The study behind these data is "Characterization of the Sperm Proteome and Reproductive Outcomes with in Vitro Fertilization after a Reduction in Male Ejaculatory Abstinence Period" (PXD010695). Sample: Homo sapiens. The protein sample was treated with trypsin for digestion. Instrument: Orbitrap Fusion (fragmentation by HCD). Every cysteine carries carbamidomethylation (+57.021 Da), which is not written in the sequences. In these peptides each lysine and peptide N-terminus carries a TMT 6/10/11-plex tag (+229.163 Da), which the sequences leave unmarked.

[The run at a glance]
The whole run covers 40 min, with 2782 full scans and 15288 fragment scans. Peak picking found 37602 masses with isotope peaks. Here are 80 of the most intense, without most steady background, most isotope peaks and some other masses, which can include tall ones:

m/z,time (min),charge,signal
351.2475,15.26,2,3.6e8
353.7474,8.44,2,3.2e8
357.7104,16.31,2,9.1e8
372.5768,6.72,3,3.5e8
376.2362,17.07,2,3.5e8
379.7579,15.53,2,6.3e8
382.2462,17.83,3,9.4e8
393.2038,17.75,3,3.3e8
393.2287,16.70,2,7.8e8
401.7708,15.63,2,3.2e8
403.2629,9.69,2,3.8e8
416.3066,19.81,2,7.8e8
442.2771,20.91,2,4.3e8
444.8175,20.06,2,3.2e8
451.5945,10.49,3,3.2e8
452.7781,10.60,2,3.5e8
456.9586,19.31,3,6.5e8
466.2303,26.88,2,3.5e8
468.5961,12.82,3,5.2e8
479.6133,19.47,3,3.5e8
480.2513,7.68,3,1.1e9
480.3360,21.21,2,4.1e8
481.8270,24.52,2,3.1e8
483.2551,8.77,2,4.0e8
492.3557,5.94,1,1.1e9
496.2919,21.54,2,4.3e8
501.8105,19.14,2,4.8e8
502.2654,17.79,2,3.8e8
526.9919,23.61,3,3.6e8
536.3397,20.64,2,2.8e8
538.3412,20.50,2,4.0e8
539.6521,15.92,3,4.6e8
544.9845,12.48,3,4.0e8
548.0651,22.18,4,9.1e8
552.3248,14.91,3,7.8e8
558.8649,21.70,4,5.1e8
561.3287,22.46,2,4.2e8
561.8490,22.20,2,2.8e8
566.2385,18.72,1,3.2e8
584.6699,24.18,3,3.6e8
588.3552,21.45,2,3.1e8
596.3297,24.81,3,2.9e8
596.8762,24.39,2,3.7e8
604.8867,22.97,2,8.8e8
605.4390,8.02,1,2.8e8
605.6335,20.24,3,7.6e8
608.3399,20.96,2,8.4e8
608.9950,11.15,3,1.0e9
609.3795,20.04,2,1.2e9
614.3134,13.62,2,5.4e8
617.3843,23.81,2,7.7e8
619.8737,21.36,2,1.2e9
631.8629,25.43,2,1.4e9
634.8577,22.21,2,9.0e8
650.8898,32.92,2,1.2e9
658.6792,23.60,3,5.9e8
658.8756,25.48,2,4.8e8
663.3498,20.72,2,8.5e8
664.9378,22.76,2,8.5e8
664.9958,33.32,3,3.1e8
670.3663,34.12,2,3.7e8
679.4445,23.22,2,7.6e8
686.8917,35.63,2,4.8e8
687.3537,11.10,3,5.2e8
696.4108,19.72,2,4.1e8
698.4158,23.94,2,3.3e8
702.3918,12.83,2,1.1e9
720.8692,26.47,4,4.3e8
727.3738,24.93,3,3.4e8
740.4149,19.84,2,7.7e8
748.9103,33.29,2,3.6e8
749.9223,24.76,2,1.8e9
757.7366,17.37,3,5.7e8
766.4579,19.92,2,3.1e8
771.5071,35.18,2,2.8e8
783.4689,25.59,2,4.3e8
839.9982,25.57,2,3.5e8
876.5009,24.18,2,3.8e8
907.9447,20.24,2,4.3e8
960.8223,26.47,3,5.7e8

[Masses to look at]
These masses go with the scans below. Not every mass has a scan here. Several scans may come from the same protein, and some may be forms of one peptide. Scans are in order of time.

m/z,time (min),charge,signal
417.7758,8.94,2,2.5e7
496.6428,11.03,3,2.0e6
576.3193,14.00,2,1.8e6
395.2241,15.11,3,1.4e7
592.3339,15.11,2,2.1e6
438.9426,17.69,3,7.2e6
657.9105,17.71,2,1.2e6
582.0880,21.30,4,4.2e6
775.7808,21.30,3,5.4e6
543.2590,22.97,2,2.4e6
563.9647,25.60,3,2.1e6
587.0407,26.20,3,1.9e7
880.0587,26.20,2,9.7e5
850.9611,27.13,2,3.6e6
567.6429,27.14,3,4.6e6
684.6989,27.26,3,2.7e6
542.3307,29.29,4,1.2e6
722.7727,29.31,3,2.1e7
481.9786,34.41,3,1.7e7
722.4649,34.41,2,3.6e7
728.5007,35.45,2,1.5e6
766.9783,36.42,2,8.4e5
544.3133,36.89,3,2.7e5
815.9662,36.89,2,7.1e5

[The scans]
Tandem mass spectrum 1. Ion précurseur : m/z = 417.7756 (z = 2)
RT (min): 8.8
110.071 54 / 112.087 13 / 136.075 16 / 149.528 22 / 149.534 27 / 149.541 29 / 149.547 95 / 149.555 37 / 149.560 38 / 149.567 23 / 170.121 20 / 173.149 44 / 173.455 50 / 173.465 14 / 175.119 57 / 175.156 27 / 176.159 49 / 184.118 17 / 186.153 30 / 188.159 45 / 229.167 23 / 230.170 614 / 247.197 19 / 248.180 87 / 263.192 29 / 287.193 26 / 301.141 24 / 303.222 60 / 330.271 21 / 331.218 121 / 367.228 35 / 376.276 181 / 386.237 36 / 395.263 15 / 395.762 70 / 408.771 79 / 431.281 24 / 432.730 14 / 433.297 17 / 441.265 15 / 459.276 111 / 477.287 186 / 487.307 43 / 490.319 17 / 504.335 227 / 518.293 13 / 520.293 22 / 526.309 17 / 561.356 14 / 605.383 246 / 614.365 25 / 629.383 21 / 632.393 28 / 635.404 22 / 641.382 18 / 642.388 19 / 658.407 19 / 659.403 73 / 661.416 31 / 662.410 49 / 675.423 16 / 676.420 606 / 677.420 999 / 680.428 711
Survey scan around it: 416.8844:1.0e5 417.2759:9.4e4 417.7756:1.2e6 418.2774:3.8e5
Peptide: unassigned

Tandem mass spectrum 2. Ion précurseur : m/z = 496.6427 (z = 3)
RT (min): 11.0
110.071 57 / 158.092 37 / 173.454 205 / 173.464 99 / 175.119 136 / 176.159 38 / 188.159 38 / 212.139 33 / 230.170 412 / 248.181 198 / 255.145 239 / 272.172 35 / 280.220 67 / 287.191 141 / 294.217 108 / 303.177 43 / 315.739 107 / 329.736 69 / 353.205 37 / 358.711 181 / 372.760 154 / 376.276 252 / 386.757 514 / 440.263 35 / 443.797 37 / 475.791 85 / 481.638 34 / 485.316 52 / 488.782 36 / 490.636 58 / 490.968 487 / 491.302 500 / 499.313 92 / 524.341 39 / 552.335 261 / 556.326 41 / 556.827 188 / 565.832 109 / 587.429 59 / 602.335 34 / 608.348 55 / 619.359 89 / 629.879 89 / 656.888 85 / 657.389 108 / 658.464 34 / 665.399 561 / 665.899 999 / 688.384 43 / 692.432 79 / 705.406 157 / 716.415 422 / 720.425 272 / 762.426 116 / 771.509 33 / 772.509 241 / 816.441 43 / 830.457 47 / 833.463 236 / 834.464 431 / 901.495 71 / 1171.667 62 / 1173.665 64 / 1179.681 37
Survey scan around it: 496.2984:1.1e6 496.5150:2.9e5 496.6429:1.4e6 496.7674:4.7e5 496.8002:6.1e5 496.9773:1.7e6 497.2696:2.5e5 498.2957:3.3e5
Peptide: KANPQDK (99%)
From: ARF GTPase-activating protein GIT1 (GIT1, Q9Y2X7) (or a close relative)
Peaks accounted for: cleaved tag (230.17); b1^2 (294.22); b2^2 (329.74); y4^2 (358.71); y1 (376.28); b3^2 (386.76); precursor-18^3 (490.64); precursor-17^3 (490.97); y2 (491.30); b5^2 (499.31); b6^2 (556.83); b1 (587.43); y3-17 (602.34); y3 (619.36); b2 (658.46); y4 (716.42); b3 (772.51); y5 (830.46); y6 (901.50)

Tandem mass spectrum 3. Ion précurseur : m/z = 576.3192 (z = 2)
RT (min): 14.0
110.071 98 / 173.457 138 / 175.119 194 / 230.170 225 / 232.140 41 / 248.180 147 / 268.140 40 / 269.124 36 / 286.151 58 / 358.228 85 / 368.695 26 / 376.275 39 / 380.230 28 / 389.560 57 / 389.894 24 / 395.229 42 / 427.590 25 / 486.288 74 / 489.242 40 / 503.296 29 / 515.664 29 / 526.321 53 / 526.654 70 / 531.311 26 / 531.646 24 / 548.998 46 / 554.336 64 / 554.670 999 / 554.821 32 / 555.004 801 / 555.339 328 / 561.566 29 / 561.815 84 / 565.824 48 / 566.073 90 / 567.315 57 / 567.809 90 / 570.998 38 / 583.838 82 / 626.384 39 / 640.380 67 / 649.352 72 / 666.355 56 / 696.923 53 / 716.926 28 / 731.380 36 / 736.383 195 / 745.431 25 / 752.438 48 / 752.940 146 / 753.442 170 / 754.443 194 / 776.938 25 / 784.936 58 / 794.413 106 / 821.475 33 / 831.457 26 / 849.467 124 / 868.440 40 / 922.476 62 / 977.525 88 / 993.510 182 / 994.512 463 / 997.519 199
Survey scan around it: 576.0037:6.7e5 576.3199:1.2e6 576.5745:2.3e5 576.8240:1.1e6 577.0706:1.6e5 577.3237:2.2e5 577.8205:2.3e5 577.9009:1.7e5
Peptide: QQYSIQR (99%)
From: Ubiquitin-protein ligase E3C (UBE3C, Q15386)
Peaks accounted for: y1 (175.12); cleaved tag (230.17); y2-17 (286.15); b1 (358.23); b2 (486.29); y4 (503.30); precursor-18^2 (567.32); precursor-17^2 (567.81); b3 (649.35); y5 (666.36); b4 (736.38); y6 (794.41); a5 (821.48); b5-18 (831.46); b5 (849.47); b6 (977.53)

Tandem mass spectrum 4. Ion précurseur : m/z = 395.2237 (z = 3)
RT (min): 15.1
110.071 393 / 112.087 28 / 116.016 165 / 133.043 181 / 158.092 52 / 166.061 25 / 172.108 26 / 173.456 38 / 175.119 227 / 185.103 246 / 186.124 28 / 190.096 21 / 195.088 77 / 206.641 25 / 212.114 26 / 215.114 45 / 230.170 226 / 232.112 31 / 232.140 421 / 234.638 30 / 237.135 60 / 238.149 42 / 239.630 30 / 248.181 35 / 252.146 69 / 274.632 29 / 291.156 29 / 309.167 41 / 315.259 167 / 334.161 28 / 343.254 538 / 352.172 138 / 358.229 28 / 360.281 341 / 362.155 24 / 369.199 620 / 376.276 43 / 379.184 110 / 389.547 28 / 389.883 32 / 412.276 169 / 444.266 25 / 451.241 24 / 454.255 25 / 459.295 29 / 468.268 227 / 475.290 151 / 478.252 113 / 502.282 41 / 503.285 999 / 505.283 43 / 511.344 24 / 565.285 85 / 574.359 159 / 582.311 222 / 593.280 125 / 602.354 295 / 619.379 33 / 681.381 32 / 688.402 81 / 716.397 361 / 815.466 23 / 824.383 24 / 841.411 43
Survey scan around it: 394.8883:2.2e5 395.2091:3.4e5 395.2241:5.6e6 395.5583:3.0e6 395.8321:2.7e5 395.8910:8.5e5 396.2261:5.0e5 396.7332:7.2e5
Peptide: ICVNVHGR (99%)
From: Kinesin-like protein KIF13B (KIF13B, Q9NQT8)
Peaks accounted for: Imm-H (110.07); Imm-R-17 (112.09); Imm-C(cam) (133.04); y1-17 (158.09); y1 (175.12); y3^2 (185.10); internal HG (195.09); y2-17 (215.11); cleaved tag (230.17); y2 (232.14); y4^2 (234.64); internal VH (237.14); a1 (315.26); b1 (343.25); y3-17 (352.17); y3 (369.20); precursor-17^3 (389.55); precursor-17^3 isotope (389.88); y4-17 (451.24); y4 (468.27); a2 (475.29); b2 (503.29); y5-17 (565.29); a3 (574.36); y5 (582.31); b3 (602.35); y6 (681.38); a4 (688.40); b4 (716.40); b5 (815.47); y7-17 (824.38); y7 (841.41)

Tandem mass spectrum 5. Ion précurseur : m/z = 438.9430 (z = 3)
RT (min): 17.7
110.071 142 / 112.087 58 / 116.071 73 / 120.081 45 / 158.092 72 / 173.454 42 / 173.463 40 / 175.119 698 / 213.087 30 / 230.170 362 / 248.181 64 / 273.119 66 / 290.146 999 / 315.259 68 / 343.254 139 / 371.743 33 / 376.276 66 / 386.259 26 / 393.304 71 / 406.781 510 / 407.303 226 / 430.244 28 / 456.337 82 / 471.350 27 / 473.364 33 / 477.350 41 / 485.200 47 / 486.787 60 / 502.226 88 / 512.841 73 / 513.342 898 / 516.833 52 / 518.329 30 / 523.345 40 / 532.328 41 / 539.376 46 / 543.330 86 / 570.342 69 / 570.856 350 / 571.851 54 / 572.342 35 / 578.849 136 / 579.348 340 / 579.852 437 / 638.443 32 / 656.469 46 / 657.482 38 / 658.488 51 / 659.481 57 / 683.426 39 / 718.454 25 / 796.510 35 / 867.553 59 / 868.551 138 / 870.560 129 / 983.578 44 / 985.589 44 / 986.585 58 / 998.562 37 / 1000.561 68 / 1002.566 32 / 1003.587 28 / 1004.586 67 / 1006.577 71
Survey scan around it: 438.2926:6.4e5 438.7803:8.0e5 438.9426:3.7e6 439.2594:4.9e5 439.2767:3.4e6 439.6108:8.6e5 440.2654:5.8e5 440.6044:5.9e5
Peptide: LLKPDDR (95%)
From: Dynein regulatory complex protein 11 (IQCA1, Q86XH1)
Peaks accounted for: Imm-R-17 (112.09); y1-17 (158.09); y1 (175.12); internal PD (213.09); cleaved tag (230.17); y2-17 (273.12); y2 (290.15); a1 (315.26); b1 (343.25); b3^2 (407.30); y5^2 (430.24); b2 (456.34); internal LK (471.35); y4-17 (485.20); y6^2 (486.79); y4 (502.23); b5^2 (513.34); internal KPD (570.34); b6^2 (570.86); internal LKPD (683.43)

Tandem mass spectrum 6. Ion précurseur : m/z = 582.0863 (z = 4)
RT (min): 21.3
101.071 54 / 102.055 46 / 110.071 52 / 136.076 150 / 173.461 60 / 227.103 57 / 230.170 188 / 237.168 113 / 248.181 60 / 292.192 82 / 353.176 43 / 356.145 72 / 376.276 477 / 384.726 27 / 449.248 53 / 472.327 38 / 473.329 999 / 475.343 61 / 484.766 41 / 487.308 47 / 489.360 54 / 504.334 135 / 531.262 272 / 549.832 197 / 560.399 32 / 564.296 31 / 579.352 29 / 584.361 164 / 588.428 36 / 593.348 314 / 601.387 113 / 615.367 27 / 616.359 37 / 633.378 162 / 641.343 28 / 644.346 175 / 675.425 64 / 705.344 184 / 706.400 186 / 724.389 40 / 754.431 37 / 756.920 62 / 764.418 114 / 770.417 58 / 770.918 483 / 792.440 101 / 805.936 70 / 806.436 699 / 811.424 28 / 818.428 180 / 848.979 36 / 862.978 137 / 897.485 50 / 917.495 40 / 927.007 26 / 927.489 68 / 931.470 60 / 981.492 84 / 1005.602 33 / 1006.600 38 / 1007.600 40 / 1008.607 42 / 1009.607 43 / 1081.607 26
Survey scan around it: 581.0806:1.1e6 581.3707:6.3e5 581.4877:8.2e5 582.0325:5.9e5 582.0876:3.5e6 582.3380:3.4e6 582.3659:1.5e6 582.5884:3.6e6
Peptide: EGDIPKSPEEAIQPK (99%)
From: Thioredoxin domain-containing protein 2 (TXNDC2, Q86VQ3)
Peaks accounted for: Imm-Q (101.07); Imm-E (102.06); internal PE (227.10); cleaved tag (230.17); y2^2 (237.17); internal PEE (356.15); y1 (376.28); y2 (473.33); b3 (531.26); b6^2 (549.83); y3-17 (584.36); b7^2 (593.35); y3 (601.39); b4 (644.35); b9^2 (706.40); b10^2 (770.92); b11^2 (806.44); b12^2 (862.98); internal PKSPEE (897.49); b13^2 (927.01)

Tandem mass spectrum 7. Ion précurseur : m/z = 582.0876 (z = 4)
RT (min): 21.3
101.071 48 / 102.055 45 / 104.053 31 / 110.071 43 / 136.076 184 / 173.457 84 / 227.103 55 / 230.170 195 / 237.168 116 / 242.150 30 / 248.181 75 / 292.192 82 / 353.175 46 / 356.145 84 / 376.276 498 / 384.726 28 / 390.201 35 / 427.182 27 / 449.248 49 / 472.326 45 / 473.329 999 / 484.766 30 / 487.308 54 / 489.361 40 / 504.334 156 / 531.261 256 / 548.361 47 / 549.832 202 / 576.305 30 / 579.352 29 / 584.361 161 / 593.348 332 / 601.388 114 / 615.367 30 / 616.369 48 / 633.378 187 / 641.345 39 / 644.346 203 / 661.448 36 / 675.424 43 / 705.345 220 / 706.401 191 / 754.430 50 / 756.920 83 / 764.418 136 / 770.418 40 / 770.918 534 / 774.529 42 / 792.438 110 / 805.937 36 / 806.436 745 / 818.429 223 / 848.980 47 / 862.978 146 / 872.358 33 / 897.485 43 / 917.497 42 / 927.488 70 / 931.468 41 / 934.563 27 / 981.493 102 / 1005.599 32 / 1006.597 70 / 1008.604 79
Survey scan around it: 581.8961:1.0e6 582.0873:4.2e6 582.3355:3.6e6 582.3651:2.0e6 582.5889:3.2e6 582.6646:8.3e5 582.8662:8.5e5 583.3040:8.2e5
The same precursor as scan 6 and at about the same time. The peaks in common include that scan's b9^2, b10^2, b11^2, b12^2, y1, y2, y2^2 and y3.
Peptide: EGDIPKSPEEAIQPK (99%)
From: Thioredoxin domain-containing protein 2 (TXNDC2, Q86VQ3)
Peaks accounted for: Imm-Q (101.07); Imm-E (102.06); internal PE (227.10); cleaved tag (230.17); y2^2 (237.17); internal IQ (242.15); internal PEE (356.15); y1 (376.28); internal PEEA (427.18); y2 (473.33); b3 (531.26); b6^2 (549.83); y3-17 (584.36); b7^2 (593.35); y3 (601.39); b4 (644.35); b9^2 (706.40); b10^2 (770.92); b11^2 (806.44); b12^2 (862.98); internal PKSPEE (897.49)

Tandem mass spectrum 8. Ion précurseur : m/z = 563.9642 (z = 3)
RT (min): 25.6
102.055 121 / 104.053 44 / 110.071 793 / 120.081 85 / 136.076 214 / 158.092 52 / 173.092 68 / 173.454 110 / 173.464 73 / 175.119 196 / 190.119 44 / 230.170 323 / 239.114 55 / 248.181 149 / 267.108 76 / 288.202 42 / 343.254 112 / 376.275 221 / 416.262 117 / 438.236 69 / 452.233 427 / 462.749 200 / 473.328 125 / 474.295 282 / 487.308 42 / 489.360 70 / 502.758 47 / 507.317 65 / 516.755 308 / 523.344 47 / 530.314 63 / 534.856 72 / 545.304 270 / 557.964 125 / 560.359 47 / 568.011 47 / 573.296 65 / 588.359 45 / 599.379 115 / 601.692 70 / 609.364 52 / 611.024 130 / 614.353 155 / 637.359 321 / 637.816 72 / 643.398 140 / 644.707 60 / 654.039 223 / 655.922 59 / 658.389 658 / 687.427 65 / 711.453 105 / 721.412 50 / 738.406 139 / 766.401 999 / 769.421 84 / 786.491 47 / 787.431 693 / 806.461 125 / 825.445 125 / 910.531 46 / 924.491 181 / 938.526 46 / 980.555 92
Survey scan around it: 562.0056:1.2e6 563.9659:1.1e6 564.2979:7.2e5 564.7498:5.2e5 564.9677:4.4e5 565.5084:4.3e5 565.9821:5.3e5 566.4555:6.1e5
Peptide: LMYEHELEQLR (99%)
From: Kinesin-like protein KIF13B (KIF13B, Q9NQT8)
Peaks accounted for: Imm-E (102.06); Imm-M (104.05); Imm-H (110.07); Imm-Y (136.08); y1-17 (158.09); y1 (175.12); cleaved tag (230.17); internal EH-28 (239.11); internal EH (267.11); y2 (288.20); b1 (343.25); y3 (416.26); b5^2 (452.23); y7^2 (462.75); b2 (474.30); b6^2 (516.76); y4 (545.30); precursor-18^3 (557.96); b7^2 (573.30); a3 (609.36); b3 (637.36); b8^2 (637.82); y5 (658.39); a4 (738.41); b4 (766.40); y6-18 (769.42); y6 (787.43); y7 (924.49)

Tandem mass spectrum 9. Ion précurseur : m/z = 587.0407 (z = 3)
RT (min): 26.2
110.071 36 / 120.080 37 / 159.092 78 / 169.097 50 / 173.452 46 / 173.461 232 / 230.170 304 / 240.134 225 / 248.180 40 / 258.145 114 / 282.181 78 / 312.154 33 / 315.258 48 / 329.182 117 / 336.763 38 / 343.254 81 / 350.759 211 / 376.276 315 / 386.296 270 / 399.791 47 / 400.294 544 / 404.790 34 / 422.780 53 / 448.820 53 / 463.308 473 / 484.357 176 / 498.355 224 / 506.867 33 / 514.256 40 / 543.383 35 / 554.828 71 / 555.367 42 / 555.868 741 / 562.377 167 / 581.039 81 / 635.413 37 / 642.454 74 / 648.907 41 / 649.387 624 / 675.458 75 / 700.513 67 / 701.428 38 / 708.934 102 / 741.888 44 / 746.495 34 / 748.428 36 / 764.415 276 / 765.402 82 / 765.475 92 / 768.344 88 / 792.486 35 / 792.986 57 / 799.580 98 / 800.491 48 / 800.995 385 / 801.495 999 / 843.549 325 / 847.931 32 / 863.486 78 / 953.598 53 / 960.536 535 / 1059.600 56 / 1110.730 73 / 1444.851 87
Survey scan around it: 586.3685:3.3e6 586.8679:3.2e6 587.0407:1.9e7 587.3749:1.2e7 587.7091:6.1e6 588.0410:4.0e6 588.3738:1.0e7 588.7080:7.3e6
Peptide: IKVPVDWSK (99%)
From: Plastin-3 (PLS3, P13797)
Peaks accounted for: Imm-W (159.09); cleaved tag (230.17); internal PVD (312.15); a1 (315.26); b1 (343.25); b2^2 (350.76); y1 (376.28); b3^2 (400.29); b4^2 (448.82); y2 (463.31); b5^2 (498.36); b6^2 (555.87); precursor-18^3 (581.04); b7^2 (648.91); y3 (649.39); b2 (700.51); y8^2 (708.93); y4 (764.42); b3 (799.58); y5 (863.49); y6 (960.54); y7 (1059.60); b6 (1110.73)

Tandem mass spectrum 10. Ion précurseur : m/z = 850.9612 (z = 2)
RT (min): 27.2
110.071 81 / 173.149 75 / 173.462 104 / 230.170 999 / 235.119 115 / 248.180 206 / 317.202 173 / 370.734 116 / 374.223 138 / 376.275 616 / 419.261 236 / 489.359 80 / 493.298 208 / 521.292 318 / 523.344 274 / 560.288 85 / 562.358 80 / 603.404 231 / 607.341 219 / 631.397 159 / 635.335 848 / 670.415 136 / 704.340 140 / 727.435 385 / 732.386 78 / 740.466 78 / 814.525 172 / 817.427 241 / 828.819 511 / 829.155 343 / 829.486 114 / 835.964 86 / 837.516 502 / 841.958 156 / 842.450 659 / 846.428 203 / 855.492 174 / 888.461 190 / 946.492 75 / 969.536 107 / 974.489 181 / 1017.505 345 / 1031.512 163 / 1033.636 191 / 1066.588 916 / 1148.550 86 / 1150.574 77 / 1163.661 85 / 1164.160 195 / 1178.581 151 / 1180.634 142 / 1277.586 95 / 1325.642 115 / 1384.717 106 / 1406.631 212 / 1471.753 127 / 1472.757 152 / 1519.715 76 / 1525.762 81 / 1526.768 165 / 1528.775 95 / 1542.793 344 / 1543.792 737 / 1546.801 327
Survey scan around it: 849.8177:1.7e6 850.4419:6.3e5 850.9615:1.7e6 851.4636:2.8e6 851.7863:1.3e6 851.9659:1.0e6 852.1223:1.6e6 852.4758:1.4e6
Peptide: SGFNPNQGFFK (99%)
From: Ubiquitin-protein ligase E3C (UBE3C, Q15386)
Peaks accounted for: cleaved tag (230.17); b1 (317.20); b2 (374.22); y1 (376.28); a3 (493.30); b3 (521.29); y2 (523.34); a4 (607.34); b4 (635.34); y3 (670.42); y4 (727.44); b5 (732.39); precursor-18^2 (841.96); precursor-17^2 (842.45); b6 (846.43); y5 (855.49); a7 (946.49); y6 (969.54); b7 (974.49); b8 (1031.51); y7 (1066.59); b9 (1178.58); y8 (1180.63); b10 (1325.64); y10 (1384.72)

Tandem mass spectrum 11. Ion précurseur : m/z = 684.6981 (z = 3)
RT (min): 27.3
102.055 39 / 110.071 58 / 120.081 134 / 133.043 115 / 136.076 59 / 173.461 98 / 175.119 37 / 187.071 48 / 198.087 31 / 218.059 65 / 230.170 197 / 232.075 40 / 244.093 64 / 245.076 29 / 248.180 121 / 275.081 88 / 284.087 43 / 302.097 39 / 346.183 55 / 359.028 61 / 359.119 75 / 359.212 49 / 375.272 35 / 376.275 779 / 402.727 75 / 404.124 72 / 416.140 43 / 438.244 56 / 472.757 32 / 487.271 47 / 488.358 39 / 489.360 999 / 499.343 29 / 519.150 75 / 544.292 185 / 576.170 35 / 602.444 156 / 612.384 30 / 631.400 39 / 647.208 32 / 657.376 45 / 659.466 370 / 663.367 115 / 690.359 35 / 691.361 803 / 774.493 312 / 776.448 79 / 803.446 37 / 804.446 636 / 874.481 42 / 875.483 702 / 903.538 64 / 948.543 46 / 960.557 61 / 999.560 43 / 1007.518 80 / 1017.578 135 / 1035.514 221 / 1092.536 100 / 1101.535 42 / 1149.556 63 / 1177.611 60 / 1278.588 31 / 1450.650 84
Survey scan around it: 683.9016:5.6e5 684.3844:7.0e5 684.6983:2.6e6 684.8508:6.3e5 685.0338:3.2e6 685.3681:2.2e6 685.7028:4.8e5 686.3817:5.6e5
Peptide: EQGFIACGGEDGLLK (99%)
From: WD repeat-containing protein 35 (WDR35, Q9P2L0)
Peaks accounted for: Imm-E (102.06); Imm-F (120.08); Imm-C(cam) (133.04); internal GE (187.07); internal CG (218.06); cleaved tag (230.17); internal AC (232.08); internal GGE (244.09); internal ED (245.08); internal CGG (275.08); internal GED-18 (284.09); internal GED (302.10); internal GGED (359.12); b1 (359.21); y1 (376.28); internal CGGE (404.12); b2 (487.27); y2 (489.36); b3 (544.29); y3 (602.44); y4 (659.47); a4 (663.37); b4 (691.36); y5 (774.49); a5 (776.45); b5 (804.45); b6 (875.48); y6 (903.54); y7 (960.56); y8-18 (999.56); a7 (1007.52); y8 (1017.58); b7 (1035.51); b8 (1092.54); b9 (1149.56); y9 (1177.61); b10 (1278.59); b12 (1450.65)

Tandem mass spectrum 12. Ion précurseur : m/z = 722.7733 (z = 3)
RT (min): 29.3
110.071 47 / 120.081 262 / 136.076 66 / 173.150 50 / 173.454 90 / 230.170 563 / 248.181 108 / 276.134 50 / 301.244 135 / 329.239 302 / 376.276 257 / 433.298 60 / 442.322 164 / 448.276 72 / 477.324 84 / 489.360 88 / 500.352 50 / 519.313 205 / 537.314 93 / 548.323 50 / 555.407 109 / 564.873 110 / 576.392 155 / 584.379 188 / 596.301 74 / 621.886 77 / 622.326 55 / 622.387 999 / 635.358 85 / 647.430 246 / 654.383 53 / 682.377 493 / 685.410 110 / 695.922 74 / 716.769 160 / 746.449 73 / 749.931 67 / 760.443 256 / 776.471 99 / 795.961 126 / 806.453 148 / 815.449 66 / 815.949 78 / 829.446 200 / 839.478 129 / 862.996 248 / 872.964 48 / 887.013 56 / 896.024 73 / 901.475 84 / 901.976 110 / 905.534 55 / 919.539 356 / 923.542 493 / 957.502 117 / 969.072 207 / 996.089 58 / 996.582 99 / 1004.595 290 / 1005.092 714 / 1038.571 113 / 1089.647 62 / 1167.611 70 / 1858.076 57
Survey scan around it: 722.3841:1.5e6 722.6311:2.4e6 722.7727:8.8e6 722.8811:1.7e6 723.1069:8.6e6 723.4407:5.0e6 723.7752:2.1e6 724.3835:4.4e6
Peptide: VILSKEDFEASLK (99%)
From: Thioredoxin domain-containing protein 2 (TXNDC2, Q86VQ3)
Peaks accounted for: Imm-F (120.08); cleaved tag (230.17); a1 (301.24); b1 (329.24); y1 (376.28); b2 (442.32); y2 (489.36); b5^2 (500.35); b3 (555.41); b6^2 (564.87); y3 (576.39); b7^2 (622.39); y4 (647.43); b8^2 (695.92); precursor-18^3 (716.77); b9^2 (760.44); y5 (776.47); b10^2 (795.96); y10^2 (806.45); b11^2 (839.48); y11^2 (863.00); b12-18^2 (887.01); b12^2 (896.02); y6-18 (905.53); y12^2 (919.54); y6 (923.54); y7 (1038.57); y8 (1167.61)

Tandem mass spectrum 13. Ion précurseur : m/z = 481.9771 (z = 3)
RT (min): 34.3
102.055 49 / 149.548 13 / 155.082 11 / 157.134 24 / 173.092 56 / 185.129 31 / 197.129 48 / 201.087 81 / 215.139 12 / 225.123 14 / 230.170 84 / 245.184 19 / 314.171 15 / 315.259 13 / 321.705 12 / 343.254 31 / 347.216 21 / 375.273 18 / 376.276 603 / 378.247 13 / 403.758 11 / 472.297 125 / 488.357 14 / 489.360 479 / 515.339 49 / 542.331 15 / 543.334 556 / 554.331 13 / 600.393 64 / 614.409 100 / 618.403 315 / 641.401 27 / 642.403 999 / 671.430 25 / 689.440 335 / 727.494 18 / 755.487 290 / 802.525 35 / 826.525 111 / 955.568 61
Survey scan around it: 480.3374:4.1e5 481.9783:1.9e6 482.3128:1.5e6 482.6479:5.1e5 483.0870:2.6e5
Peptide: LEAVIAELK (99%)
From: Thioredoxin domain-containing protein 2 (TXNDC2, Q86VQ3)
Peaks accounted for: Imm-E (102.06); internal IA-28 (157.13); internal EA-28 (173.09); internal IA (185.13); internal EA (201.09); cleaved tag (230.17); y2^2 (245.18); internal IAE (314.17); a1 (315.26); b1 (343.25); y1 (376.28); b2 (472.30); y2 (489.36); a3 (515.34); y8-18^2 (542.33); b3 (543.33); y3-18 (600.39); a4 (614.41); y3 (618.40); b4 (642.40); y4-18 (671.43); y4 (689.44); a5 (727.49); b5 (755.49); y5 (802.53); b6 (826.53); b7 (955.57)

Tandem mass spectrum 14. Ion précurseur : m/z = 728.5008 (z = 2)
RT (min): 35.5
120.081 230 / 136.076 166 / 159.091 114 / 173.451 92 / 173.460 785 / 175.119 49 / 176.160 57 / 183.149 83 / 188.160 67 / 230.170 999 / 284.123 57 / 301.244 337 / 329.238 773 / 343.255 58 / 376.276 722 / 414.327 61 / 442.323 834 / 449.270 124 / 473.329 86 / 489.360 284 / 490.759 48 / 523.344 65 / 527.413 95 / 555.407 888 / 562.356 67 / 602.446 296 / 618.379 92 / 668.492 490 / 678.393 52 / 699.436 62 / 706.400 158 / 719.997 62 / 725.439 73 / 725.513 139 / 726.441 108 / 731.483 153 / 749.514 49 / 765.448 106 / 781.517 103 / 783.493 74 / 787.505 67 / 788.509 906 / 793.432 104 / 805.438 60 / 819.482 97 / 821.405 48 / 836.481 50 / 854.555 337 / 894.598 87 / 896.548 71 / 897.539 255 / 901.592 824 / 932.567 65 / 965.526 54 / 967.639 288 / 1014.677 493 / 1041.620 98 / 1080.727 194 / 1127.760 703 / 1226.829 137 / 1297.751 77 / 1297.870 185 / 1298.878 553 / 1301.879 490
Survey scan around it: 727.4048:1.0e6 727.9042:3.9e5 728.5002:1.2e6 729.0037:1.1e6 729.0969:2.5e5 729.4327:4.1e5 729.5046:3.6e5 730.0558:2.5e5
Peptide: VLIIGELLK (99%)
From: T-complex protein 1 subunit zeta (CCT6A, P40227) (or a close relative)
Peaks accounted for: cleaved tag (230.17); a1 (301.24); b1 (329.24); y1 (376.28); a2 (414.33); b2 (442.32); y2 (489.36); a3 (527.41); b3 (555.41); y3 (602.45); b4 (668.49); b5 (725.51); y4 (731.48); y5 (788.51); b6 (854.56); y6 (901.59); b7 (967.64); y7 (1014.68); b8 (1080.73); y8 (1127.76)

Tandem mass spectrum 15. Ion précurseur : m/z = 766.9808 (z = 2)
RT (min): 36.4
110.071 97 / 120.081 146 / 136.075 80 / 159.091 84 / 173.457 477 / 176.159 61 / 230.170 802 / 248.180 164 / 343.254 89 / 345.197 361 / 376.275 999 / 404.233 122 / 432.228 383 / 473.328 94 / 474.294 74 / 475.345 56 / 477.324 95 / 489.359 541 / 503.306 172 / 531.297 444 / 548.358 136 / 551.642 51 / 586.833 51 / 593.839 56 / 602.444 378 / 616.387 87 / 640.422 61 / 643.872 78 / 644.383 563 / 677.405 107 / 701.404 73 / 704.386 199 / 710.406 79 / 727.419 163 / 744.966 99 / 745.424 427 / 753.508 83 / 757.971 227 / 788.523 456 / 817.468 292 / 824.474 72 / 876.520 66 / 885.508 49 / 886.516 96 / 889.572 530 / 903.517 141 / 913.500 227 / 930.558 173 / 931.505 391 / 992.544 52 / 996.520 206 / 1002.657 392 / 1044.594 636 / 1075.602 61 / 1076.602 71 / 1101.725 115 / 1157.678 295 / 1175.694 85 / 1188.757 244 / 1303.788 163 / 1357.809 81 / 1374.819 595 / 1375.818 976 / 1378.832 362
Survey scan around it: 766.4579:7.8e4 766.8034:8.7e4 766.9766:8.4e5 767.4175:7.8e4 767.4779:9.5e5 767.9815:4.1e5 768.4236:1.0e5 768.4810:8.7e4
Peptide: DSVLTWLLK (99%)
From: Kinesin-like protein KIF13B (KIF13B, Q9NQT8) (or a close relative)
Peaks accounted for: Imm-W (159.09); cleaved tag (230.17); b1 (345.20); y1 (376.28); a2 (404.23); b2 (432.23); y2 (489.36); a3 (503.31); b3 (531.30); y3 (602.44); a4 (616.39); b4 (644.38); b5-18 (727.42); b5 (745.42); precursor-18^2 (757.97); y4 (788.52); y5 (889.57); a6 (903.52); b6-18 (913.50); b6 (931.51); y6 (1002.66); b7 (1044.59); y7 (1101.73); b8 (1157.68); y8 (1188.76)

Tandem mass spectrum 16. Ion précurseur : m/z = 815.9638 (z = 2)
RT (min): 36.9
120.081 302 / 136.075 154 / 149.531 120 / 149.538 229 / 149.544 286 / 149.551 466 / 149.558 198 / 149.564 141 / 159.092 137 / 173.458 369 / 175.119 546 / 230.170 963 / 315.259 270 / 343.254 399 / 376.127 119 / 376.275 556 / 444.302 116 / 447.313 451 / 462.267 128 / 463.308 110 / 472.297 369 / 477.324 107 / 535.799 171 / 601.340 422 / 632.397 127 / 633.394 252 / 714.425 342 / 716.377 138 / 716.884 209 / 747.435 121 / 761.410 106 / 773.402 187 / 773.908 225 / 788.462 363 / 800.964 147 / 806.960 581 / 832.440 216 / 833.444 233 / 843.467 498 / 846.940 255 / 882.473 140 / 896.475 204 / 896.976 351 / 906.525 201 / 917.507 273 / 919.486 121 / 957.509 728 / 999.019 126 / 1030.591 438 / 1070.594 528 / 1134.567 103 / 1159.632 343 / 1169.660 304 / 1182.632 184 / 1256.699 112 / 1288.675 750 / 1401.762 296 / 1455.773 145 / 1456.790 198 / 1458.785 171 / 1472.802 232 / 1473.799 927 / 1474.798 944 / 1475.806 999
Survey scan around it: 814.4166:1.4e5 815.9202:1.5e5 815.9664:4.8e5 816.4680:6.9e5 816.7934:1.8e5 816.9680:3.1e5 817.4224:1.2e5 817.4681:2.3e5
Peptide: LEELENLVSSLR (99%)
From: Tenascin (TNC, P24821)
Peaks accounted for: y1 (175.12); cleaved tag (230.17); a1 (315.26); b1 (343.25); a2 (444.30); y4 (462.27); b2 (472.30); b3 (601.34); b4 (714.43); y7 (788.46); precursor-18^2 (806.96); b5 (843.47); y8 (917.51); b6 (957.51); y9 (1030.59); b7 (1070.59); y10 (1159.63); b8 (1169.66); b9 (1256.70); y11 (1288.68)

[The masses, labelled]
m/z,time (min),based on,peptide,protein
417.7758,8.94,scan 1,no label,-
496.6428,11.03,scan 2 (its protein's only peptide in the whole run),KANPQDK,GIT1 (or a close relative) (rests on one peptide)
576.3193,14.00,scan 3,QQYSIQR,UBE3C
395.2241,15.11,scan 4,ICVNVHGR,KIF13B
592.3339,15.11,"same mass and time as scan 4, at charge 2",ICVNVHGR,KIF13B
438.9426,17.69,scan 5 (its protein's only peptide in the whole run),LLKPDDR,IQCA1 (rests on one peptide)
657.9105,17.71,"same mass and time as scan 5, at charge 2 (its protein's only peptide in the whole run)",LLKPDDR,IQCA1 (rests on one peptide)
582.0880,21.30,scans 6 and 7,EGDIPKSPEEAIQPK,TXNDC2
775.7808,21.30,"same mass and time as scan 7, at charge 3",EGDIPKSPEEAIQPK,TXNDC2
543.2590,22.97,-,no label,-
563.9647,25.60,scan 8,LMYEHELEQLR,KIF13B
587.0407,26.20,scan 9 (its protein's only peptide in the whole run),IKVPVDWSK,PLS3 (rests on one peptide)
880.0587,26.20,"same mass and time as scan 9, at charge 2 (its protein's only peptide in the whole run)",IKVPVDWSK,PLS3 (rests on one peptide)
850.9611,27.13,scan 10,SGFNPNQGFFK,UBE3C
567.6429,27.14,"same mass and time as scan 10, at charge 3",SGFNPNQGFFK,UBE3C
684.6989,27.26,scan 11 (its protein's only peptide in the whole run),EQGFIACGGEDGLLK,WDR35 (rests on one peptide)
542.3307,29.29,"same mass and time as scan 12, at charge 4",VILSKEDFEASLK,TXNDC2
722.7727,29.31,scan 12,VILSKEDFEASLK,TXNDC2
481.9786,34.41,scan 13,LEAVIAELK,TXNDC2
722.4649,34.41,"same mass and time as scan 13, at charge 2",LEAVIAELK,TXNDC2
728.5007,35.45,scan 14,VLIIGELLK,CCT6A (or a close relative)
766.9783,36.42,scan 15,DSVLTWLLK,KIF13B (or a close relative)
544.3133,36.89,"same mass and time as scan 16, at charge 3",LEELENLVSSLR,TNC
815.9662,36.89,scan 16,LEELENLVSSLR,TNC

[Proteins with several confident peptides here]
- Scans 3 and 10: 2 peptides of Ubiquitin-protein ligase E3C (UBE3C, Q15386). These scans cover residues 64-70 and 783-793 of its 1083 residues.
- Scans 4, 8 and 15: 3 peptides of Kinesin-like protein KIF13B (KIF13B, Q9NQT8). These scans cover residues 307-315, 631-641 and 1271-1278 of its 1826 residues. 1 of the peptides could also come from a close relative.
- Scans 6, 7, 12 and 13: 3 peptides of Thioredoxin domain-containing protein 2 (TXNDC2, Q86VQ3). These scans cover residues 311-325, 452-464 and 545-553 of its 553 residues.